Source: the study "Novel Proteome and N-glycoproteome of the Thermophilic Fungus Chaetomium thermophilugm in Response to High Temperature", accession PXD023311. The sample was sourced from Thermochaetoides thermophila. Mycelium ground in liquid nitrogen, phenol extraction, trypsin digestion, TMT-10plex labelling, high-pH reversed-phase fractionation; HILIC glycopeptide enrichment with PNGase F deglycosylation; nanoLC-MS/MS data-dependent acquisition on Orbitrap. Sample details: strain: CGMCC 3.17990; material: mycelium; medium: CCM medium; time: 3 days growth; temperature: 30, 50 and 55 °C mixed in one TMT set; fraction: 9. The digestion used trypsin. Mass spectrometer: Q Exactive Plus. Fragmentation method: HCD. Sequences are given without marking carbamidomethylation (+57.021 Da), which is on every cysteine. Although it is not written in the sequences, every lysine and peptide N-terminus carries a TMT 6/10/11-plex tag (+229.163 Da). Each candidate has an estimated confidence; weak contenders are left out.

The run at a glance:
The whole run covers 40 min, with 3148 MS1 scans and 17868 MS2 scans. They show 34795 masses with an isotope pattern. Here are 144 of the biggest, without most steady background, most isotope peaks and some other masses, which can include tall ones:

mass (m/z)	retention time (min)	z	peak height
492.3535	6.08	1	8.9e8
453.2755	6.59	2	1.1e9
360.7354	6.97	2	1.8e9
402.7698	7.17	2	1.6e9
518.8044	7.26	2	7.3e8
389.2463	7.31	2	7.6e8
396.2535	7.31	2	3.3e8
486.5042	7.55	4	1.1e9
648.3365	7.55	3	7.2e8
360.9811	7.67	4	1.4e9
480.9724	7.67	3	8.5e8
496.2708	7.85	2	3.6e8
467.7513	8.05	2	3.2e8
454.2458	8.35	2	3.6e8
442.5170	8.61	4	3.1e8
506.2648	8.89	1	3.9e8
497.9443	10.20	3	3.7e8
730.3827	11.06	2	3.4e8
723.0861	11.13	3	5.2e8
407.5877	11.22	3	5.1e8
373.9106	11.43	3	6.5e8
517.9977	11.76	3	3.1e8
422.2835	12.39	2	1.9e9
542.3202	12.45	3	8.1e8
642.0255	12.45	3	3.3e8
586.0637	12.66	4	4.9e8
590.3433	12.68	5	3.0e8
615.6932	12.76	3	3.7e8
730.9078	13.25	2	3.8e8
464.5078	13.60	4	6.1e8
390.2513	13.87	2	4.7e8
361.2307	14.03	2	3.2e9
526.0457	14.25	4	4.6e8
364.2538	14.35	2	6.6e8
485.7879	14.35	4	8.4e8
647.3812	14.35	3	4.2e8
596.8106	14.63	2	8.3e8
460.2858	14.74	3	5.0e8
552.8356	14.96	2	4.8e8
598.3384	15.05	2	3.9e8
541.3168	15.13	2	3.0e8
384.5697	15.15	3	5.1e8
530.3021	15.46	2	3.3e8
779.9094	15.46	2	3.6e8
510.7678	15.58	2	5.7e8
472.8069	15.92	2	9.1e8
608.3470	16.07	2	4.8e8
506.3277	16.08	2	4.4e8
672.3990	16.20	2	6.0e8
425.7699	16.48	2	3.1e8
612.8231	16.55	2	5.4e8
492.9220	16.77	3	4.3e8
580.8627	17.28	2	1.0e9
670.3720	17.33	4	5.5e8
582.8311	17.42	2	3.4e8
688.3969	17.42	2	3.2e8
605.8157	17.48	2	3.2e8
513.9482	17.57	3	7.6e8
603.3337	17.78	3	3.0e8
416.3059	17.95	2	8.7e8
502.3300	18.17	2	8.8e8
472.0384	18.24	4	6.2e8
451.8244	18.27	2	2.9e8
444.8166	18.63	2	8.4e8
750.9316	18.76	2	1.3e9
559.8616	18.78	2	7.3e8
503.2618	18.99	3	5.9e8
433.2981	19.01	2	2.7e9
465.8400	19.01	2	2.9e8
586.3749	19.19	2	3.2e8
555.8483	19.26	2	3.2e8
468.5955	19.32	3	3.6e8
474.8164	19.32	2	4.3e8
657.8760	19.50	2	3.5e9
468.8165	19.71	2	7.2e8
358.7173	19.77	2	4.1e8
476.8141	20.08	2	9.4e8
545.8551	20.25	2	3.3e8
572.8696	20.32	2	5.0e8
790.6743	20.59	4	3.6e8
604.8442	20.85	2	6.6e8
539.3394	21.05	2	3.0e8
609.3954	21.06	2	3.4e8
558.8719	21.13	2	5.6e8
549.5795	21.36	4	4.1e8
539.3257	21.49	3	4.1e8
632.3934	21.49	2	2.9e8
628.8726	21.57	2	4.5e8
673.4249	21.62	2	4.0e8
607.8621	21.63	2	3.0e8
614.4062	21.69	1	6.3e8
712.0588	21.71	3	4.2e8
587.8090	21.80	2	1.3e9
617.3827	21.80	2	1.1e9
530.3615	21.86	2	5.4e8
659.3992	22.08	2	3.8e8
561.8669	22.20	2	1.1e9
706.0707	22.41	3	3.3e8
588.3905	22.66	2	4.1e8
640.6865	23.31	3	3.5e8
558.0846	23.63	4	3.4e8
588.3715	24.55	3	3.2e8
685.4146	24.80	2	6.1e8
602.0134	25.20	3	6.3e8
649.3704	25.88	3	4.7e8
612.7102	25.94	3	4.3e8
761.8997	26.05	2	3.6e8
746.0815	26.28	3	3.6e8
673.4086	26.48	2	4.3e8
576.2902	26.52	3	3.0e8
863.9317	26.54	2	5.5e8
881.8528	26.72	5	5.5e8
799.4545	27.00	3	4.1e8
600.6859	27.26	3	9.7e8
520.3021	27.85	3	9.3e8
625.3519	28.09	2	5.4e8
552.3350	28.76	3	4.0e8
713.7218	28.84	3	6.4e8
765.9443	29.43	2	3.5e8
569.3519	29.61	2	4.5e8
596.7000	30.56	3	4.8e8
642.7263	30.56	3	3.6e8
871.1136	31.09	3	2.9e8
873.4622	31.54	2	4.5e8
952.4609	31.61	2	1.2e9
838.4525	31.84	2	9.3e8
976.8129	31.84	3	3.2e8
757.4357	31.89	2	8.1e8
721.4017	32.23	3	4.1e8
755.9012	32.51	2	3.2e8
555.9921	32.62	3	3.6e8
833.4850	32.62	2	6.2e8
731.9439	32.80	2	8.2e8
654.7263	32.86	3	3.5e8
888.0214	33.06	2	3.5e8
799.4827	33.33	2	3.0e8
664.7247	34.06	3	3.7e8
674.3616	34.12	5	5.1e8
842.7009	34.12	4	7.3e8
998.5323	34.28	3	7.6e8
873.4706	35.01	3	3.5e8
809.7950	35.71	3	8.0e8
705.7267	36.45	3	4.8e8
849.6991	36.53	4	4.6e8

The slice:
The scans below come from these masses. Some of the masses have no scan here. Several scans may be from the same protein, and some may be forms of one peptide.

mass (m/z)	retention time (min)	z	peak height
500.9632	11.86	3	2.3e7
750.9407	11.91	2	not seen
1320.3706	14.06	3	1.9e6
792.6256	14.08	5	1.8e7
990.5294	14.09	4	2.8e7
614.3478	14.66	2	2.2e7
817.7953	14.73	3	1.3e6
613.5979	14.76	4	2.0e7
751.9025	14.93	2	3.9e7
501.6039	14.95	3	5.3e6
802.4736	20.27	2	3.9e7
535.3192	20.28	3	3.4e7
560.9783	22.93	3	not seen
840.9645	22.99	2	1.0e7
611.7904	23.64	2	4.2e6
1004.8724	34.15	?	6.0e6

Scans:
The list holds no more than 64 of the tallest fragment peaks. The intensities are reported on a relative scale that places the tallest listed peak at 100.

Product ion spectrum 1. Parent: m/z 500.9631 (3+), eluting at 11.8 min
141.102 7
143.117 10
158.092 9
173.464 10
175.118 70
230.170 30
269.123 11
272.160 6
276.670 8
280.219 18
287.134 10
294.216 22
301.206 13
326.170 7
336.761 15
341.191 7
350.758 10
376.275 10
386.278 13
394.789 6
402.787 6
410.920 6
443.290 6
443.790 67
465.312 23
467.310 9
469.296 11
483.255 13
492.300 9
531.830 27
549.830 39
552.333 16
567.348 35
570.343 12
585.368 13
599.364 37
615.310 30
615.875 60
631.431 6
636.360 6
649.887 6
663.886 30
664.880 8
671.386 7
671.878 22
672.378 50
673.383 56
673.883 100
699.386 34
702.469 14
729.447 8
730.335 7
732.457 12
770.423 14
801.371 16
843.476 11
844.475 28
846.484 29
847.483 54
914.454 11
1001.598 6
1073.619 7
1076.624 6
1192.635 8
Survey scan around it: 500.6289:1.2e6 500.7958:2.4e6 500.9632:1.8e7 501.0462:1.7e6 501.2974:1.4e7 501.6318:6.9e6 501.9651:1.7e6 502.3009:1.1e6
Peak annotations: 158.092 y1-NH3 | 175.118 y1 | 230.170 whole tag | 287.134 y2-NH3 | 294.216 b1 2+ | 326.170 internal PVE | 350.758 b2 2+ | 386.278 b3 2+ | 443.790 b4 2+ | 483.255 y4-NH3 | 492.300 b5-H2O 2+ | 549.830 b6 2+ | 599.364 b7 2+ | 615.310 y5 | 663.886 b8 2+ | 730.335 y6 | 801.371 y7 | 914.454 y8 | 1001.598 b5
Ranked matches:
1. KIADDPVER, probability 99%
From: SAP domain-containing protein (CTHT_0068190, G0SH02, Chaetomium thermophilum)
Probable co-eluting peptide: APATEAPAEEAKK (4+, m/z 500.80): 376.275 y1 | 469.296 b3 | 570.343 b4 | 699.386 b5 | 770.423 b6

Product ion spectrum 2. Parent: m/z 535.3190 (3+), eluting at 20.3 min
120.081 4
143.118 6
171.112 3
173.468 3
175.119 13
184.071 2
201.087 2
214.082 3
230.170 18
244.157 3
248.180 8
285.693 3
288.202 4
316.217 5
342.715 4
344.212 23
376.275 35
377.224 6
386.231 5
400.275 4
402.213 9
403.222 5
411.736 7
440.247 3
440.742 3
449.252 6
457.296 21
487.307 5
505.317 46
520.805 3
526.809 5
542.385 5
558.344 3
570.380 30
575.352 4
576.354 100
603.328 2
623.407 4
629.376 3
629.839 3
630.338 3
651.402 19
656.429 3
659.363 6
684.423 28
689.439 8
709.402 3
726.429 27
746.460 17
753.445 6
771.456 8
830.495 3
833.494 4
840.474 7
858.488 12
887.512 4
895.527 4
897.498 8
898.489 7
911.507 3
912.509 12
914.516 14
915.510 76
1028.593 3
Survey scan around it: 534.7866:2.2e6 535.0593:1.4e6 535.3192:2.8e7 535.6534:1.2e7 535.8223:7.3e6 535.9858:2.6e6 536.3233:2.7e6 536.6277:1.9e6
Peak annotations: 143.118 internal LG-CO | 171.112 internal LG | 201.087 internal AE | 230.170 whole tag | 244.157 y2-H2O 2+ | 376.275 y1 | 400.275 b2 | 457.296 b3 | 487.307 y2-H2O | 505.317 y2 | 542.385 a4 | 558.344 y3-H2O | 570.380 b4 | 576.354 y3 | 656.429 a5 | 684.423 b5 | 689.439 y4 | 746.460 y5 | 753.445 b6-H2O | 771.456 b6 | 830.495 a7 | 833.494 y6 | 840.474 b7-H2O | 858.488 b7 | 887.512 a8 | 897.498 b8-H2O | 898.489 b8-NH3 | 915.510 b8 | 1028.593 b9
Ranked matches:
1. GLGLNSSGIAEK, probability 99%
From: RuvB-like helicase (CTHT_0006820, G0RYI5, Chaetomium thermophilum)

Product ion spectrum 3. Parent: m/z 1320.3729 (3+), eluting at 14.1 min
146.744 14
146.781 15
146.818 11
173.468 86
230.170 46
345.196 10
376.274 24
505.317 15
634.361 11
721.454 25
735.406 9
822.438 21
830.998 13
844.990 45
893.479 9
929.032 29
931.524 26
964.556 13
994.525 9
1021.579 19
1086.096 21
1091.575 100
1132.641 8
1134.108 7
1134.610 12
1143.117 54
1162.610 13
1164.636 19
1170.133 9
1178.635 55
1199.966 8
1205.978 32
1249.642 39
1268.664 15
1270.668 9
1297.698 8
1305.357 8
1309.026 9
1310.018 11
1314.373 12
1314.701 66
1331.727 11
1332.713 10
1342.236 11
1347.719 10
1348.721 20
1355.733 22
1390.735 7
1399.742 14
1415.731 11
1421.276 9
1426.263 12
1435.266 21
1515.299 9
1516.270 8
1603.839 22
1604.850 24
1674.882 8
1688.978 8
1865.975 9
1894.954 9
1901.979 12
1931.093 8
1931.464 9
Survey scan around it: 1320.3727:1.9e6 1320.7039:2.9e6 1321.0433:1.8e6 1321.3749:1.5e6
Peak annotations: 230.170 whole tag | 345.196 b1 | 376.274 y1 | 505.317 y2 | 634.361 y3 | 735.406 y4 | 822.438 y5 | 844.990 b9 2+ | 893.479 y6 | 929.032 b11 2+ | 931.524 b4 | 964.556 b12 2+ | 994.525 y7 | 1021.579 b13 2+ | 1086.096 b14 2+ | 1091.575 y8 | 1134.108 b15-H2O 2+ | 1134.610 b15-NH3 2+ | 1143.117 b15 2+ | 1162.610 y9 | 1170.133 b16-NH3 2+ | 1178.635 b16 2+ | 1249.642 y10 | 1270.668 b18 2+ | 1297.698 b19-NH3 2+ | 1314.373 precursor-H2O 3+ | 1314.701 y22 2+ | 1331.727 b8 | 1348.721 y11 | 1355.733 b20 2+ | 1390.735 b21-NH3 2+ | 1426.263 b22-NH3 2+ | 1603.839 y14 | 1604.850 y14 isotope | 1674.882 y15 | 1688.978 b9
Ranked matches:
1. DNKDTVAEKPAANENAPSAVSAPTASTEEK, probability 99%
From: SAP domain-containing protein (CTHT_0068190, G0SH02, Chaetomium thermophilum)

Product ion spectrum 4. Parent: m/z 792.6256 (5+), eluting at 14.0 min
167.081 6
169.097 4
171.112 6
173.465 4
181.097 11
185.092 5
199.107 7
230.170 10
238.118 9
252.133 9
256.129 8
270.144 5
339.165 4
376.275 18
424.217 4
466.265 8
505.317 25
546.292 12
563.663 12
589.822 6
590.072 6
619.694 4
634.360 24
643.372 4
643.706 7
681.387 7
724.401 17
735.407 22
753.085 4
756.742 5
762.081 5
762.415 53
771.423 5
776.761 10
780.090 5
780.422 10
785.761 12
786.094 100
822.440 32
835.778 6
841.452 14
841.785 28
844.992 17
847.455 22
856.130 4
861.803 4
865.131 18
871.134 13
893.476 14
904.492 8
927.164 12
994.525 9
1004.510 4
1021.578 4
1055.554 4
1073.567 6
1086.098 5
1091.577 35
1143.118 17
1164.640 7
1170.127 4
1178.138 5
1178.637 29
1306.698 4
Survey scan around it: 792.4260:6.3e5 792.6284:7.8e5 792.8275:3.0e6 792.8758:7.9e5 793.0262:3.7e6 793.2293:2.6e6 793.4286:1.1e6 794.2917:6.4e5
The same neutral mass as scan 3, in a different charge state and at about the same time. Recurring here: that scan's y1, y2, y3, y4, y5, y6, y7 and y8.
Peak annotations: 167.081 internal PS-H2O | 169.097 internal PA | 171.112 internal VA | 181.097 internal PT-H2O | 185.092 internal PS | 199.107 internal PT | 230.170 whole tag | 238.118 internal APS-H2O | 252.133 internal APT-H2O | 256.129 internal APS | 270.144 internal APT | 376.275 y1 | 466.265 b4 2+ | 505.317 y2 | 546.292 y8 2+ | 563.663 b9 3+ | 619.694 b11 3+ | 634.360 y3 | 643.372 b12 3+ | 643.706 b12 3+ isotope | 681.387 b13 3+ | 724.401 b14 3+ | 735.407 y4 | 762.415 b15 3+ | 786.094 b16 3+ | 822.440 y5 | 844.992 b9 2+ | 847.455 b18 3+ | 871.134 b19 3+ | 893.476 y6 | 994.525 y7 | 1021.578 b13 2+ | 1073.567 y8-H2O | 1086.098 b14 2+ | 1091.577 y8 | 1143.118 b15 2+ | 1170.127 b16-NH3 2+ | 1178.637 b16 2+
Ranked matches:
1. DNKDTVAEKPAANENAPSAVSAPTASTEEK, probability 99%
From: SAP domain-containing protein (CTHT_0068190, G0SH02, Chaetomium thermophilum)

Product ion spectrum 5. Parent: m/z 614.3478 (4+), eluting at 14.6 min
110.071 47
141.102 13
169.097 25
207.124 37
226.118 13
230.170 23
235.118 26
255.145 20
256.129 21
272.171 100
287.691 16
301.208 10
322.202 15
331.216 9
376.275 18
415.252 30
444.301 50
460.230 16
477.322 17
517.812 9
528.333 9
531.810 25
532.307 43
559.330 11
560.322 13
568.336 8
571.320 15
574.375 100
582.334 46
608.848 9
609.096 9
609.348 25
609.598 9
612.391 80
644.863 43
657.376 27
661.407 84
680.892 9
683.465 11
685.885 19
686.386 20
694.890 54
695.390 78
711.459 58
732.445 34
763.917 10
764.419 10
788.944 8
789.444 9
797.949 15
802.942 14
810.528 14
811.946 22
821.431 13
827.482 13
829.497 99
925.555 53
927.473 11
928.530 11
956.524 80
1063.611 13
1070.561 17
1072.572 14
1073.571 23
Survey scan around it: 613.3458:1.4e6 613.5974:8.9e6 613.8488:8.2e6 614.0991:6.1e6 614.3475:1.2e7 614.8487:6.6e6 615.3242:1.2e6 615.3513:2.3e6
Peak annotations: 110.071 H immonium | 141.102 internal PA-CO | 169.097 internal PA | 207.124 internal PH-CO | 226.118 internal PQ | 230.170 whole tag | 235.118 internal PH | 256.129 internal PAS | 287.691 y3 2+ | 322.202 y4-H2O 2+ | 331.216 b1 | 376.275 y1 | 415.252 y6 2+ | 444.301 b2 | 460.230 internal PQPH | 477.322 y2 | 531.810 b8 2+ | 532.307 y8 2+ | 574.375 y3 | 582.334 b9 2+ | 609.096 precursor-H2O 4+ | 609.348 precursor-NH3 4+ | 609.598 precursor-NH3 4+ isotope | 612.391 b4 | 644.863 y10 2+ | 661.407 y4 | 683.465 a5 | 685.885 b11-H2O 2+ | 686.386 b11-H2O 2+ isotope | 694.890 b11 2+ | 695.390 y11 2+ | 711.459 b5 | 732.445 y5 | 763.917 y12 2+ | 764.419 y12 2+ isotope | 802.942 b13-H2O 2+ | 810.528 b6 | 811.946 b13 2+ | 821.431 y13 2+ | 829.497 y6 | 925.555 b7 | 1063.611 y8
Ranked matches:
1. TIPAVVDHTPQPHPASPTK as its M+3 isotope, probability 99%
From: Alpha-ketoglutarate dehydrogenase subunit 4, mitochondrial (KGD4, P9WES8, Chaetomium thermophilum)

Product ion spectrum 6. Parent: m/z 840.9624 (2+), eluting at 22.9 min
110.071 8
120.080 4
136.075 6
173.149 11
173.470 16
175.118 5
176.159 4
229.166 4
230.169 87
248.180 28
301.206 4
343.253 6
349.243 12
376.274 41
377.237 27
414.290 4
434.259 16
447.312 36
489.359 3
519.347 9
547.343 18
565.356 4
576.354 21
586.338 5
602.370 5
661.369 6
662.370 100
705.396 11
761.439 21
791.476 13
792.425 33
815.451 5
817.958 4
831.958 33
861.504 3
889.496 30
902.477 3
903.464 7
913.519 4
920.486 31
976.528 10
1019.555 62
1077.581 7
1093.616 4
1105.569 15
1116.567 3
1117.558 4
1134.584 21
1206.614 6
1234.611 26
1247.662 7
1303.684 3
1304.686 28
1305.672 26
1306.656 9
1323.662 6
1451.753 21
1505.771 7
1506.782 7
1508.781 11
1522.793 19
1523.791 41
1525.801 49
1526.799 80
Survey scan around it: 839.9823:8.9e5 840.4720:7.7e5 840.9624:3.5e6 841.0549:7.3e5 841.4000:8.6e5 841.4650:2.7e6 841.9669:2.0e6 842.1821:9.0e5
Peak annotations: 120.080 F immonium | 230.169 whole tag | 349.243 a1 | 376.274 y1 | 377.237 b1 | 434.259 b2 | 447.312 y2 | 519.347 a3 | 547.343 b3 | 576.354 y3 | 662.370 b4 | 705.396 y4 | 761.439 b5 | 792.425 y5 | 831.958 precursor-H2O 2+ | 861.504 a6 | 889.496 b6 | 902.477 y6-H2O | 903.464 y6-NH3 | 920.486 y6 | 976.528 b7 | 1019.555 y7 | 1077.581 a8 | 1105.569 b8 | 1116.567 y8-H2O | 1117.558 y8-NH3 | 1134.584 y8 | 1206.614 a9 | 1234.611 b9 | 1247.662 y9 | 1304.686 y10
Ranked matches:
1. FGLDVQSEEAK, probability 99%
From: SAP domain-containing protein (CTHT_0068190, G0SH02, Chaetomium thermophilum)

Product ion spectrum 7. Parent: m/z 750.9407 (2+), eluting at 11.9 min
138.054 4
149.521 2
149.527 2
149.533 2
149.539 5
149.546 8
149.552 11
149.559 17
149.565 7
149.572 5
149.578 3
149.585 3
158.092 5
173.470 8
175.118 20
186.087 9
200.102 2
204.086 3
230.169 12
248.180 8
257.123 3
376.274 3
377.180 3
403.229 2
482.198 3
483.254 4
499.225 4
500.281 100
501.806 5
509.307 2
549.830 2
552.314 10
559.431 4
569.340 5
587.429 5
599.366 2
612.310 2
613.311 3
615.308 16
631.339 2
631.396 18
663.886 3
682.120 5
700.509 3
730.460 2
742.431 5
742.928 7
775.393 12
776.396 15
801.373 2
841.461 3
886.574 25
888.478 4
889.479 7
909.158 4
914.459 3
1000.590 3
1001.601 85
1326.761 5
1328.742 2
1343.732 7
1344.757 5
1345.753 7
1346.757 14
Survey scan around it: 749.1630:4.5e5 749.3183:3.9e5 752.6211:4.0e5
The same neutral mass as scan 1, at another charge and at about the same time. Recurring here: scan 1's b5, b6 2+, b7 2+, b8 2+, y1, y5, y7 and y8.
Peak annotations: 158.092 y1-NH3 | 175.118 y1 | 230.169 whole tag | 403.229 y3 | 483.254 y4-NH3 | 500.281 y4 | 549.830 b6 2+ | 559.431 a1 | 587.429 b1 | 599.366 b7 2+ | 615.308 y5 | 663.886 b8 2+ | 700.509 b2 | 742.431 precursor-NH3 2+ | 742.928 precursor-NH3 2+ isotope | 801.373 y7 | 886.574 b4 | 914.459 y8 | 1001.601 b5 | 1326.761 b8
Ranked matches:
1. KIADDPVER, probability 99%
From: SAP domain-containing protein (CTHT_0068190, G0SH02, Chaetomium thermophilum)

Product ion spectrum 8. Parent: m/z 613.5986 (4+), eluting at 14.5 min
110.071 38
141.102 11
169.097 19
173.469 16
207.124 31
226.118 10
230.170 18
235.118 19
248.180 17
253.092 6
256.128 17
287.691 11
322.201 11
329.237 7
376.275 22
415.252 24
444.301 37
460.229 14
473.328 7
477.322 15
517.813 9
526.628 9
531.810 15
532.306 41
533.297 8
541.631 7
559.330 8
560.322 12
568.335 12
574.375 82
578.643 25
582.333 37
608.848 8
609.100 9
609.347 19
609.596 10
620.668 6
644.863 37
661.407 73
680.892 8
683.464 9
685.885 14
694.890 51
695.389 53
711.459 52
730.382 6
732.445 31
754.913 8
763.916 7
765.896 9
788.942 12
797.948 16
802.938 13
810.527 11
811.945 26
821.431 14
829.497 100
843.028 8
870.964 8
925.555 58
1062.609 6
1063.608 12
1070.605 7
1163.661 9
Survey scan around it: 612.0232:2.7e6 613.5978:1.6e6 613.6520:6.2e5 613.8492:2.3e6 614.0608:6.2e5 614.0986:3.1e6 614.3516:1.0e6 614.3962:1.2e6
Peak annotations: 110.071 H immonium | 141.102 internal PA-CO | 169.097 internal PA | 207.124 internal PH-CO | 226.118 internal PQ | 230.170 whole tag | 235.118 internal PH | 253.092 internal DH | 256.128 internal PAS | 287.691 y3 2+ | 322.201 y4-H2O 2+ | 376.275 y1 | 415.252 y6 2+ | 444.301 b2 | 460.229 internal PQPH | 477.322 y2 | 531.810 b8 2+ | 532.306 y8 2+ | 541.631 b13 3+ | 574.375 y3 | 582.333 b9 2+ | 609.100 precursor-H2O 4+ | 609.347 precursor-NH3 4+ | 609.596 precursor-NH3 4+ isotope | 644.863 y10 2+ | 661.407 y4 | 683.464 a5 | 685.885 b11-H2O 2+ | 694.890 b11 2+ | 695.389 y11 2+ | 711.459 b5 | 732.445 y5 | 754.913 y12-H2O 2+ | 763.916 y12 2+ | 802.938 b13-H2O 2+ | 810.527 b6 | 811.945 b13 2+ | 821.431 y13 2+ | 829.497 y6 | 870.964 y14 2+ | 925.555 b7 | 1062.609 b8 | 1063.608 y8 | 1163.661 b9
Ranked matches:
1. TIPAVVDHTPQPHPASPTK, probability 99%
From: Alpha-ketoglutarate dehydrogenase subunit 4, mitochondrial (KGD4, P9WES8, Chaetomium thermophilum)

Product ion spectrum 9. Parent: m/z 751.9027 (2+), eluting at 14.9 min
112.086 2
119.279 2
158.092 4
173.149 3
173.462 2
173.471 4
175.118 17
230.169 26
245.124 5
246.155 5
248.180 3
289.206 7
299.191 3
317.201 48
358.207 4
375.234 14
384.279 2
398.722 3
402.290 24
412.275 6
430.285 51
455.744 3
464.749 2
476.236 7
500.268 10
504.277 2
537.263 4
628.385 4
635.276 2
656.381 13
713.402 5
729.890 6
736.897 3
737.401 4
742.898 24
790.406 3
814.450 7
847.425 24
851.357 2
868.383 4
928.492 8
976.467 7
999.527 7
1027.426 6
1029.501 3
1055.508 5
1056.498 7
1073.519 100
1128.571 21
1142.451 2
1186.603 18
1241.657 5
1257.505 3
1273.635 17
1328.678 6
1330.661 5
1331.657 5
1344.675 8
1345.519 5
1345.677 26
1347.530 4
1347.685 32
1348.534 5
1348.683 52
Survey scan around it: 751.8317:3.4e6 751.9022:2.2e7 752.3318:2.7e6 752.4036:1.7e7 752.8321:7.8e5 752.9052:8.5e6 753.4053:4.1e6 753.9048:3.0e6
Peak annotations: 112.086 R-NH3 immonium | 158.092 y1-NH3 | 175.118 y1 | 230.169 whole tag | 245.124 y2-NH3 | 289.206 a1 | 317.201 b1 | 358.207 y3-NH3 | 375.234 y3 | 402.290 a2 | 412.275 b2-H2O | 430.285 b2 | 504.277 y4 | 537.263 y10 2+ | 628.385 a4 | 656.381 b4 | 713.402 b5 | 742.898 precursor-H2O 2+ | 790.406 y7 | 814.450 b6 | 847.425 y8 | 928.492 b7 | 976.467 y9 | 999.527 b8 | 1055.508 y10-H2O | 1056.498 y10-NH3 | 1073.519 y10 | 1128.571 b9 | 1186.603 y11 | 1241.657 b10 | 1328.678 b11
Ranked matches:
1. SLPEGTNAELSR, probability 99%
From: Cyclin-dependent kinase 1 (CTHT_0041820, G0SAC8, Chaetomium thermophilum)

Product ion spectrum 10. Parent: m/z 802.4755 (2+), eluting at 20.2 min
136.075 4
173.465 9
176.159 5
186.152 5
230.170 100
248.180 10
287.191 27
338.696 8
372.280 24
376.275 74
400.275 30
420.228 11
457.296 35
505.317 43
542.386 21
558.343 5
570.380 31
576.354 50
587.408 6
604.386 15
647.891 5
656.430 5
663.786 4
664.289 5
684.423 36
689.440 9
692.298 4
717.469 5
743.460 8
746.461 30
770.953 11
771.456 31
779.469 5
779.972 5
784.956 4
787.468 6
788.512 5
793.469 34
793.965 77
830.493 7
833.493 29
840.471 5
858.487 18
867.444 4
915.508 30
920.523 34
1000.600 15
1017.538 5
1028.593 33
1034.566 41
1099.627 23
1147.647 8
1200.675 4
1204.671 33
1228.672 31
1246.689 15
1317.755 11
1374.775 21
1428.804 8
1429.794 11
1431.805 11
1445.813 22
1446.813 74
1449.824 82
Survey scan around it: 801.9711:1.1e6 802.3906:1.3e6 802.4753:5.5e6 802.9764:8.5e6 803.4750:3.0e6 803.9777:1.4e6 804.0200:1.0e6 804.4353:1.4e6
Same neutral mass as scan 2, at another charge and at about the same time. Recurring here: scan 2's b8, b9, y1, y2, y3, y4, y5 and y6.
Peak annotations: 230.170 whole tag | 287.191 b1 | 372.280 a2 | 376.275 y1 | 400.275 b2 | 457.296 b3 | 505.317 y2 | 542.386 a4 | 558.343 y3-H2O | 570.380 b4 | 576.354 y3 | 656.430 a5 | 684.423 b5 | 689.440 y4 | 743.460 a6 | 746.461 y5 | 771.456 b6 | 793.469 precursor-H2O 2+ | 793.965 precursor-NH3 2+ | 830.493 a7 | 833.493 y6 | 840.471 b7-H2O | 858.487 b7 | 915.508 b8 | 920.523 y7 | 1000.600 a9 | 1017.538 y8-NH3 | 1028.593 b9 | 1034.566 y8 | 1099.627 b10 | 1147.647 y9 | 1200.675 a11 | 1204.671 y10 | 1228.672 b11 | 1317.755 y11
Ranked matches:
1. GLGLNSSGIAEK, probability 99%
From: RuvB-like helicase (CTHT_0006820, G0RYI5, Chaetomium thermophilum)

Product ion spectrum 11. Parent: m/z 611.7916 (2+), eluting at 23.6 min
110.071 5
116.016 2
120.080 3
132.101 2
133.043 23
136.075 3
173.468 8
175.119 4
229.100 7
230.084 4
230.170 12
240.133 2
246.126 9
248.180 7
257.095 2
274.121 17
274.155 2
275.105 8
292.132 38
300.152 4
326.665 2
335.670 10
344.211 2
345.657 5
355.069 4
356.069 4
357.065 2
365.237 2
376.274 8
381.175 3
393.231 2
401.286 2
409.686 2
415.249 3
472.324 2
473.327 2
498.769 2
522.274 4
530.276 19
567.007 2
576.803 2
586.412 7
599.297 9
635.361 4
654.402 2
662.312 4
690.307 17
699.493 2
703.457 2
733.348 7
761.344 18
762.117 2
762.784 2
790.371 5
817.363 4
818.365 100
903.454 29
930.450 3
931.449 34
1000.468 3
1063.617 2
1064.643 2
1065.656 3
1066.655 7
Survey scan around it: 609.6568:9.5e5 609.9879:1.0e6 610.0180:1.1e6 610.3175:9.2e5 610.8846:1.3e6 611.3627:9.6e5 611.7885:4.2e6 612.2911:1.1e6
Peak annotations: 132.101 y1 | 133.043 C(cam) immonium | 230.170 whole tag | 274.121 y2-H2O | 292.132 y2 | 344.211 b2 | 415.249 b3 | 530.276 b4 | 662.312 a5 | 690.307 b5 | 733.348 a6 | 761.344 b6 | 790.371 a7 | 818.365 b7 | 903.454 a8 | 931.449 b8
Ranked matches:
1. GGADCAGLCI, probability 99%
From: Uncharacterized protein (CTHT_0050390, G0SD12, Chaetomium thermophilum)

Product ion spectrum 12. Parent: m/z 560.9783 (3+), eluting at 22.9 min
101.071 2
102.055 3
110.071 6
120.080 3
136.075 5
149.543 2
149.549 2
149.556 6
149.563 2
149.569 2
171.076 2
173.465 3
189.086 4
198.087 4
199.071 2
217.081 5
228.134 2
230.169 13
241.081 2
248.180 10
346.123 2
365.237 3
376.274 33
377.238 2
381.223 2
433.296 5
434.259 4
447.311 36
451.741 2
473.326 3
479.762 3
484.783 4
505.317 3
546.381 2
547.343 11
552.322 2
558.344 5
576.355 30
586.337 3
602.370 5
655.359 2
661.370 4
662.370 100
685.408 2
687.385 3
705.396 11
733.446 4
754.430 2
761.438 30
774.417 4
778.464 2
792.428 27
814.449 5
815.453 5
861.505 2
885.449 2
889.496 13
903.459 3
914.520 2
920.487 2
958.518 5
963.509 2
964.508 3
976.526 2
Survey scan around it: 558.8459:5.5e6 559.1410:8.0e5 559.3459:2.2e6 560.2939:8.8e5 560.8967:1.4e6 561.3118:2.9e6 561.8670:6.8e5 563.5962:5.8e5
The same neutral mass as scan 6, at another charge and at about the same time. Shared peaks include that scan's b6, b7, y1, y2, y3, y4, y5 and y6.
Peak annotations: 101.071 Q immonium | 102.055 E immonium | 120.080 F immonium | 189.086 internal SE-CO | 199.071 internal SE-H2O | 217.081 internal SE | 228.134 internal VQ | 230.169 whole tag | 346.123 internal SEE | 376.274 y1 | 377.238 b1 | 434.259 b2 | 447.311 y2 | 451.741 y6-H2O 2+ | 547.343 b3 | 558.344 y3-H2O | 576.355 y3 | 662.370 b4 | 687.385 y4-H2O | 705.396 y4 | 733.446 a5 | 761.438 b5 | 774.417 y5-H2O | 792.428 y5 | 861.505 a6 | 889.496 b6 | 903.459 y6-NH3 | 920.487 y6 | 958.518 b7-H2O | 976.526 b7
Ranked matches:
1. FGLDVQSEEAK, probability 99%
From: SAP domain-containing protein (CTHT_0068190, G0SH02, Chaetomium thermophilum)

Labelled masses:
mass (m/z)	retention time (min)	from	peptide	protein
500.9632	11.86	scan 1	KIADDPVER	SAP domain-containing protein (G0SH02)
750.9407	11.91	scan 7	KIADDPVER	SAP domain-containing protein (G0SH02)
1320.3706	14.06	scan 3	DNKDTVAEKPAANENAPSAVSAPTASTEEK	SAP domain-containing protein (G0SH02)
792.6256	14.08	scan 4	DNKDTVAEKPAANENAPSAVSAPTASTEEK	SAP domain-containing protein (G0SH02)
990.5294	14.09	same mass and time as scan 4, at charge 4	DNKDTVAEKPAANENAPSAVSAPTASTEEK	SAP domain-containing protein (G0SH02)
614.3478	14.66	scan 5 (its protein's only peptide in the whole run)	TIPAVVDHTPQPHPASPTK as its M+3 isotope	KGD4 (rests on one peptide)
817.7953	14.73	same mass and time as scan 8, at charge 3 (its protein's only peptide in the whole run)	TIPAVVDHTPQPHPASPTK	KGD4 (rests on one peptide)
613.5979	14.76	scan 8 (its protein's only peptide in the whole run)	TIPAVVDHTPQPHPASPTK	KGD4 (rests on one peptide)
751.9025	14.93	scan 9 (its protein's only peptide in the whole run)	SLPEGTNAELSR	Cyclin-dependent kinase 1 (G0SAC8) (rests on one peptide)
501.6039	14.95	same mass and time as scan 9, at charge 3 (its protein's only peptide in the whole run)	SLPEGTNAELSR	Cyclin-dependent kinase 1 (G0SAC8) (rests on one peptide)
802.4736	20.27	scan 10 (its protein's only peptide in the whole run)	GLGLNSSGIAEK	RuvB-like helicase (G0RYI5) (rests on one peptide)
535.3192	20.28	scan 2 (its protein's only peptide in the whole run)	GLGLNSSGIAEK	RuvB-like helicase (G0RYI5) (rests on one peptide)
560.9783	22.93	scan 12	FGLDVQSEEAK	SAP domain-containing protein (G0SH02)
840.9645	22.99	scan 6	FGLDVQSEEAK	SAP domain-containing protein (G0SH02)
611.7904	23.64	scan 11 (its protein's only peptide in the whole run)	GGADCAGLCI	Uncharacterized protein (G0SD12) (rests on one peptide)
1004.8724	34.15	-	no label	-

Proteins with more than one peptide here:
- Scans 1, 3, 4, 6, 7 and 12: 3 peptides of SAP domain-containing protein (CTHT_0068190, G0SH02, Chaetomium thermophilum). These scans cover residues 81-110, 167-177 and 275-283 of its 300 residues.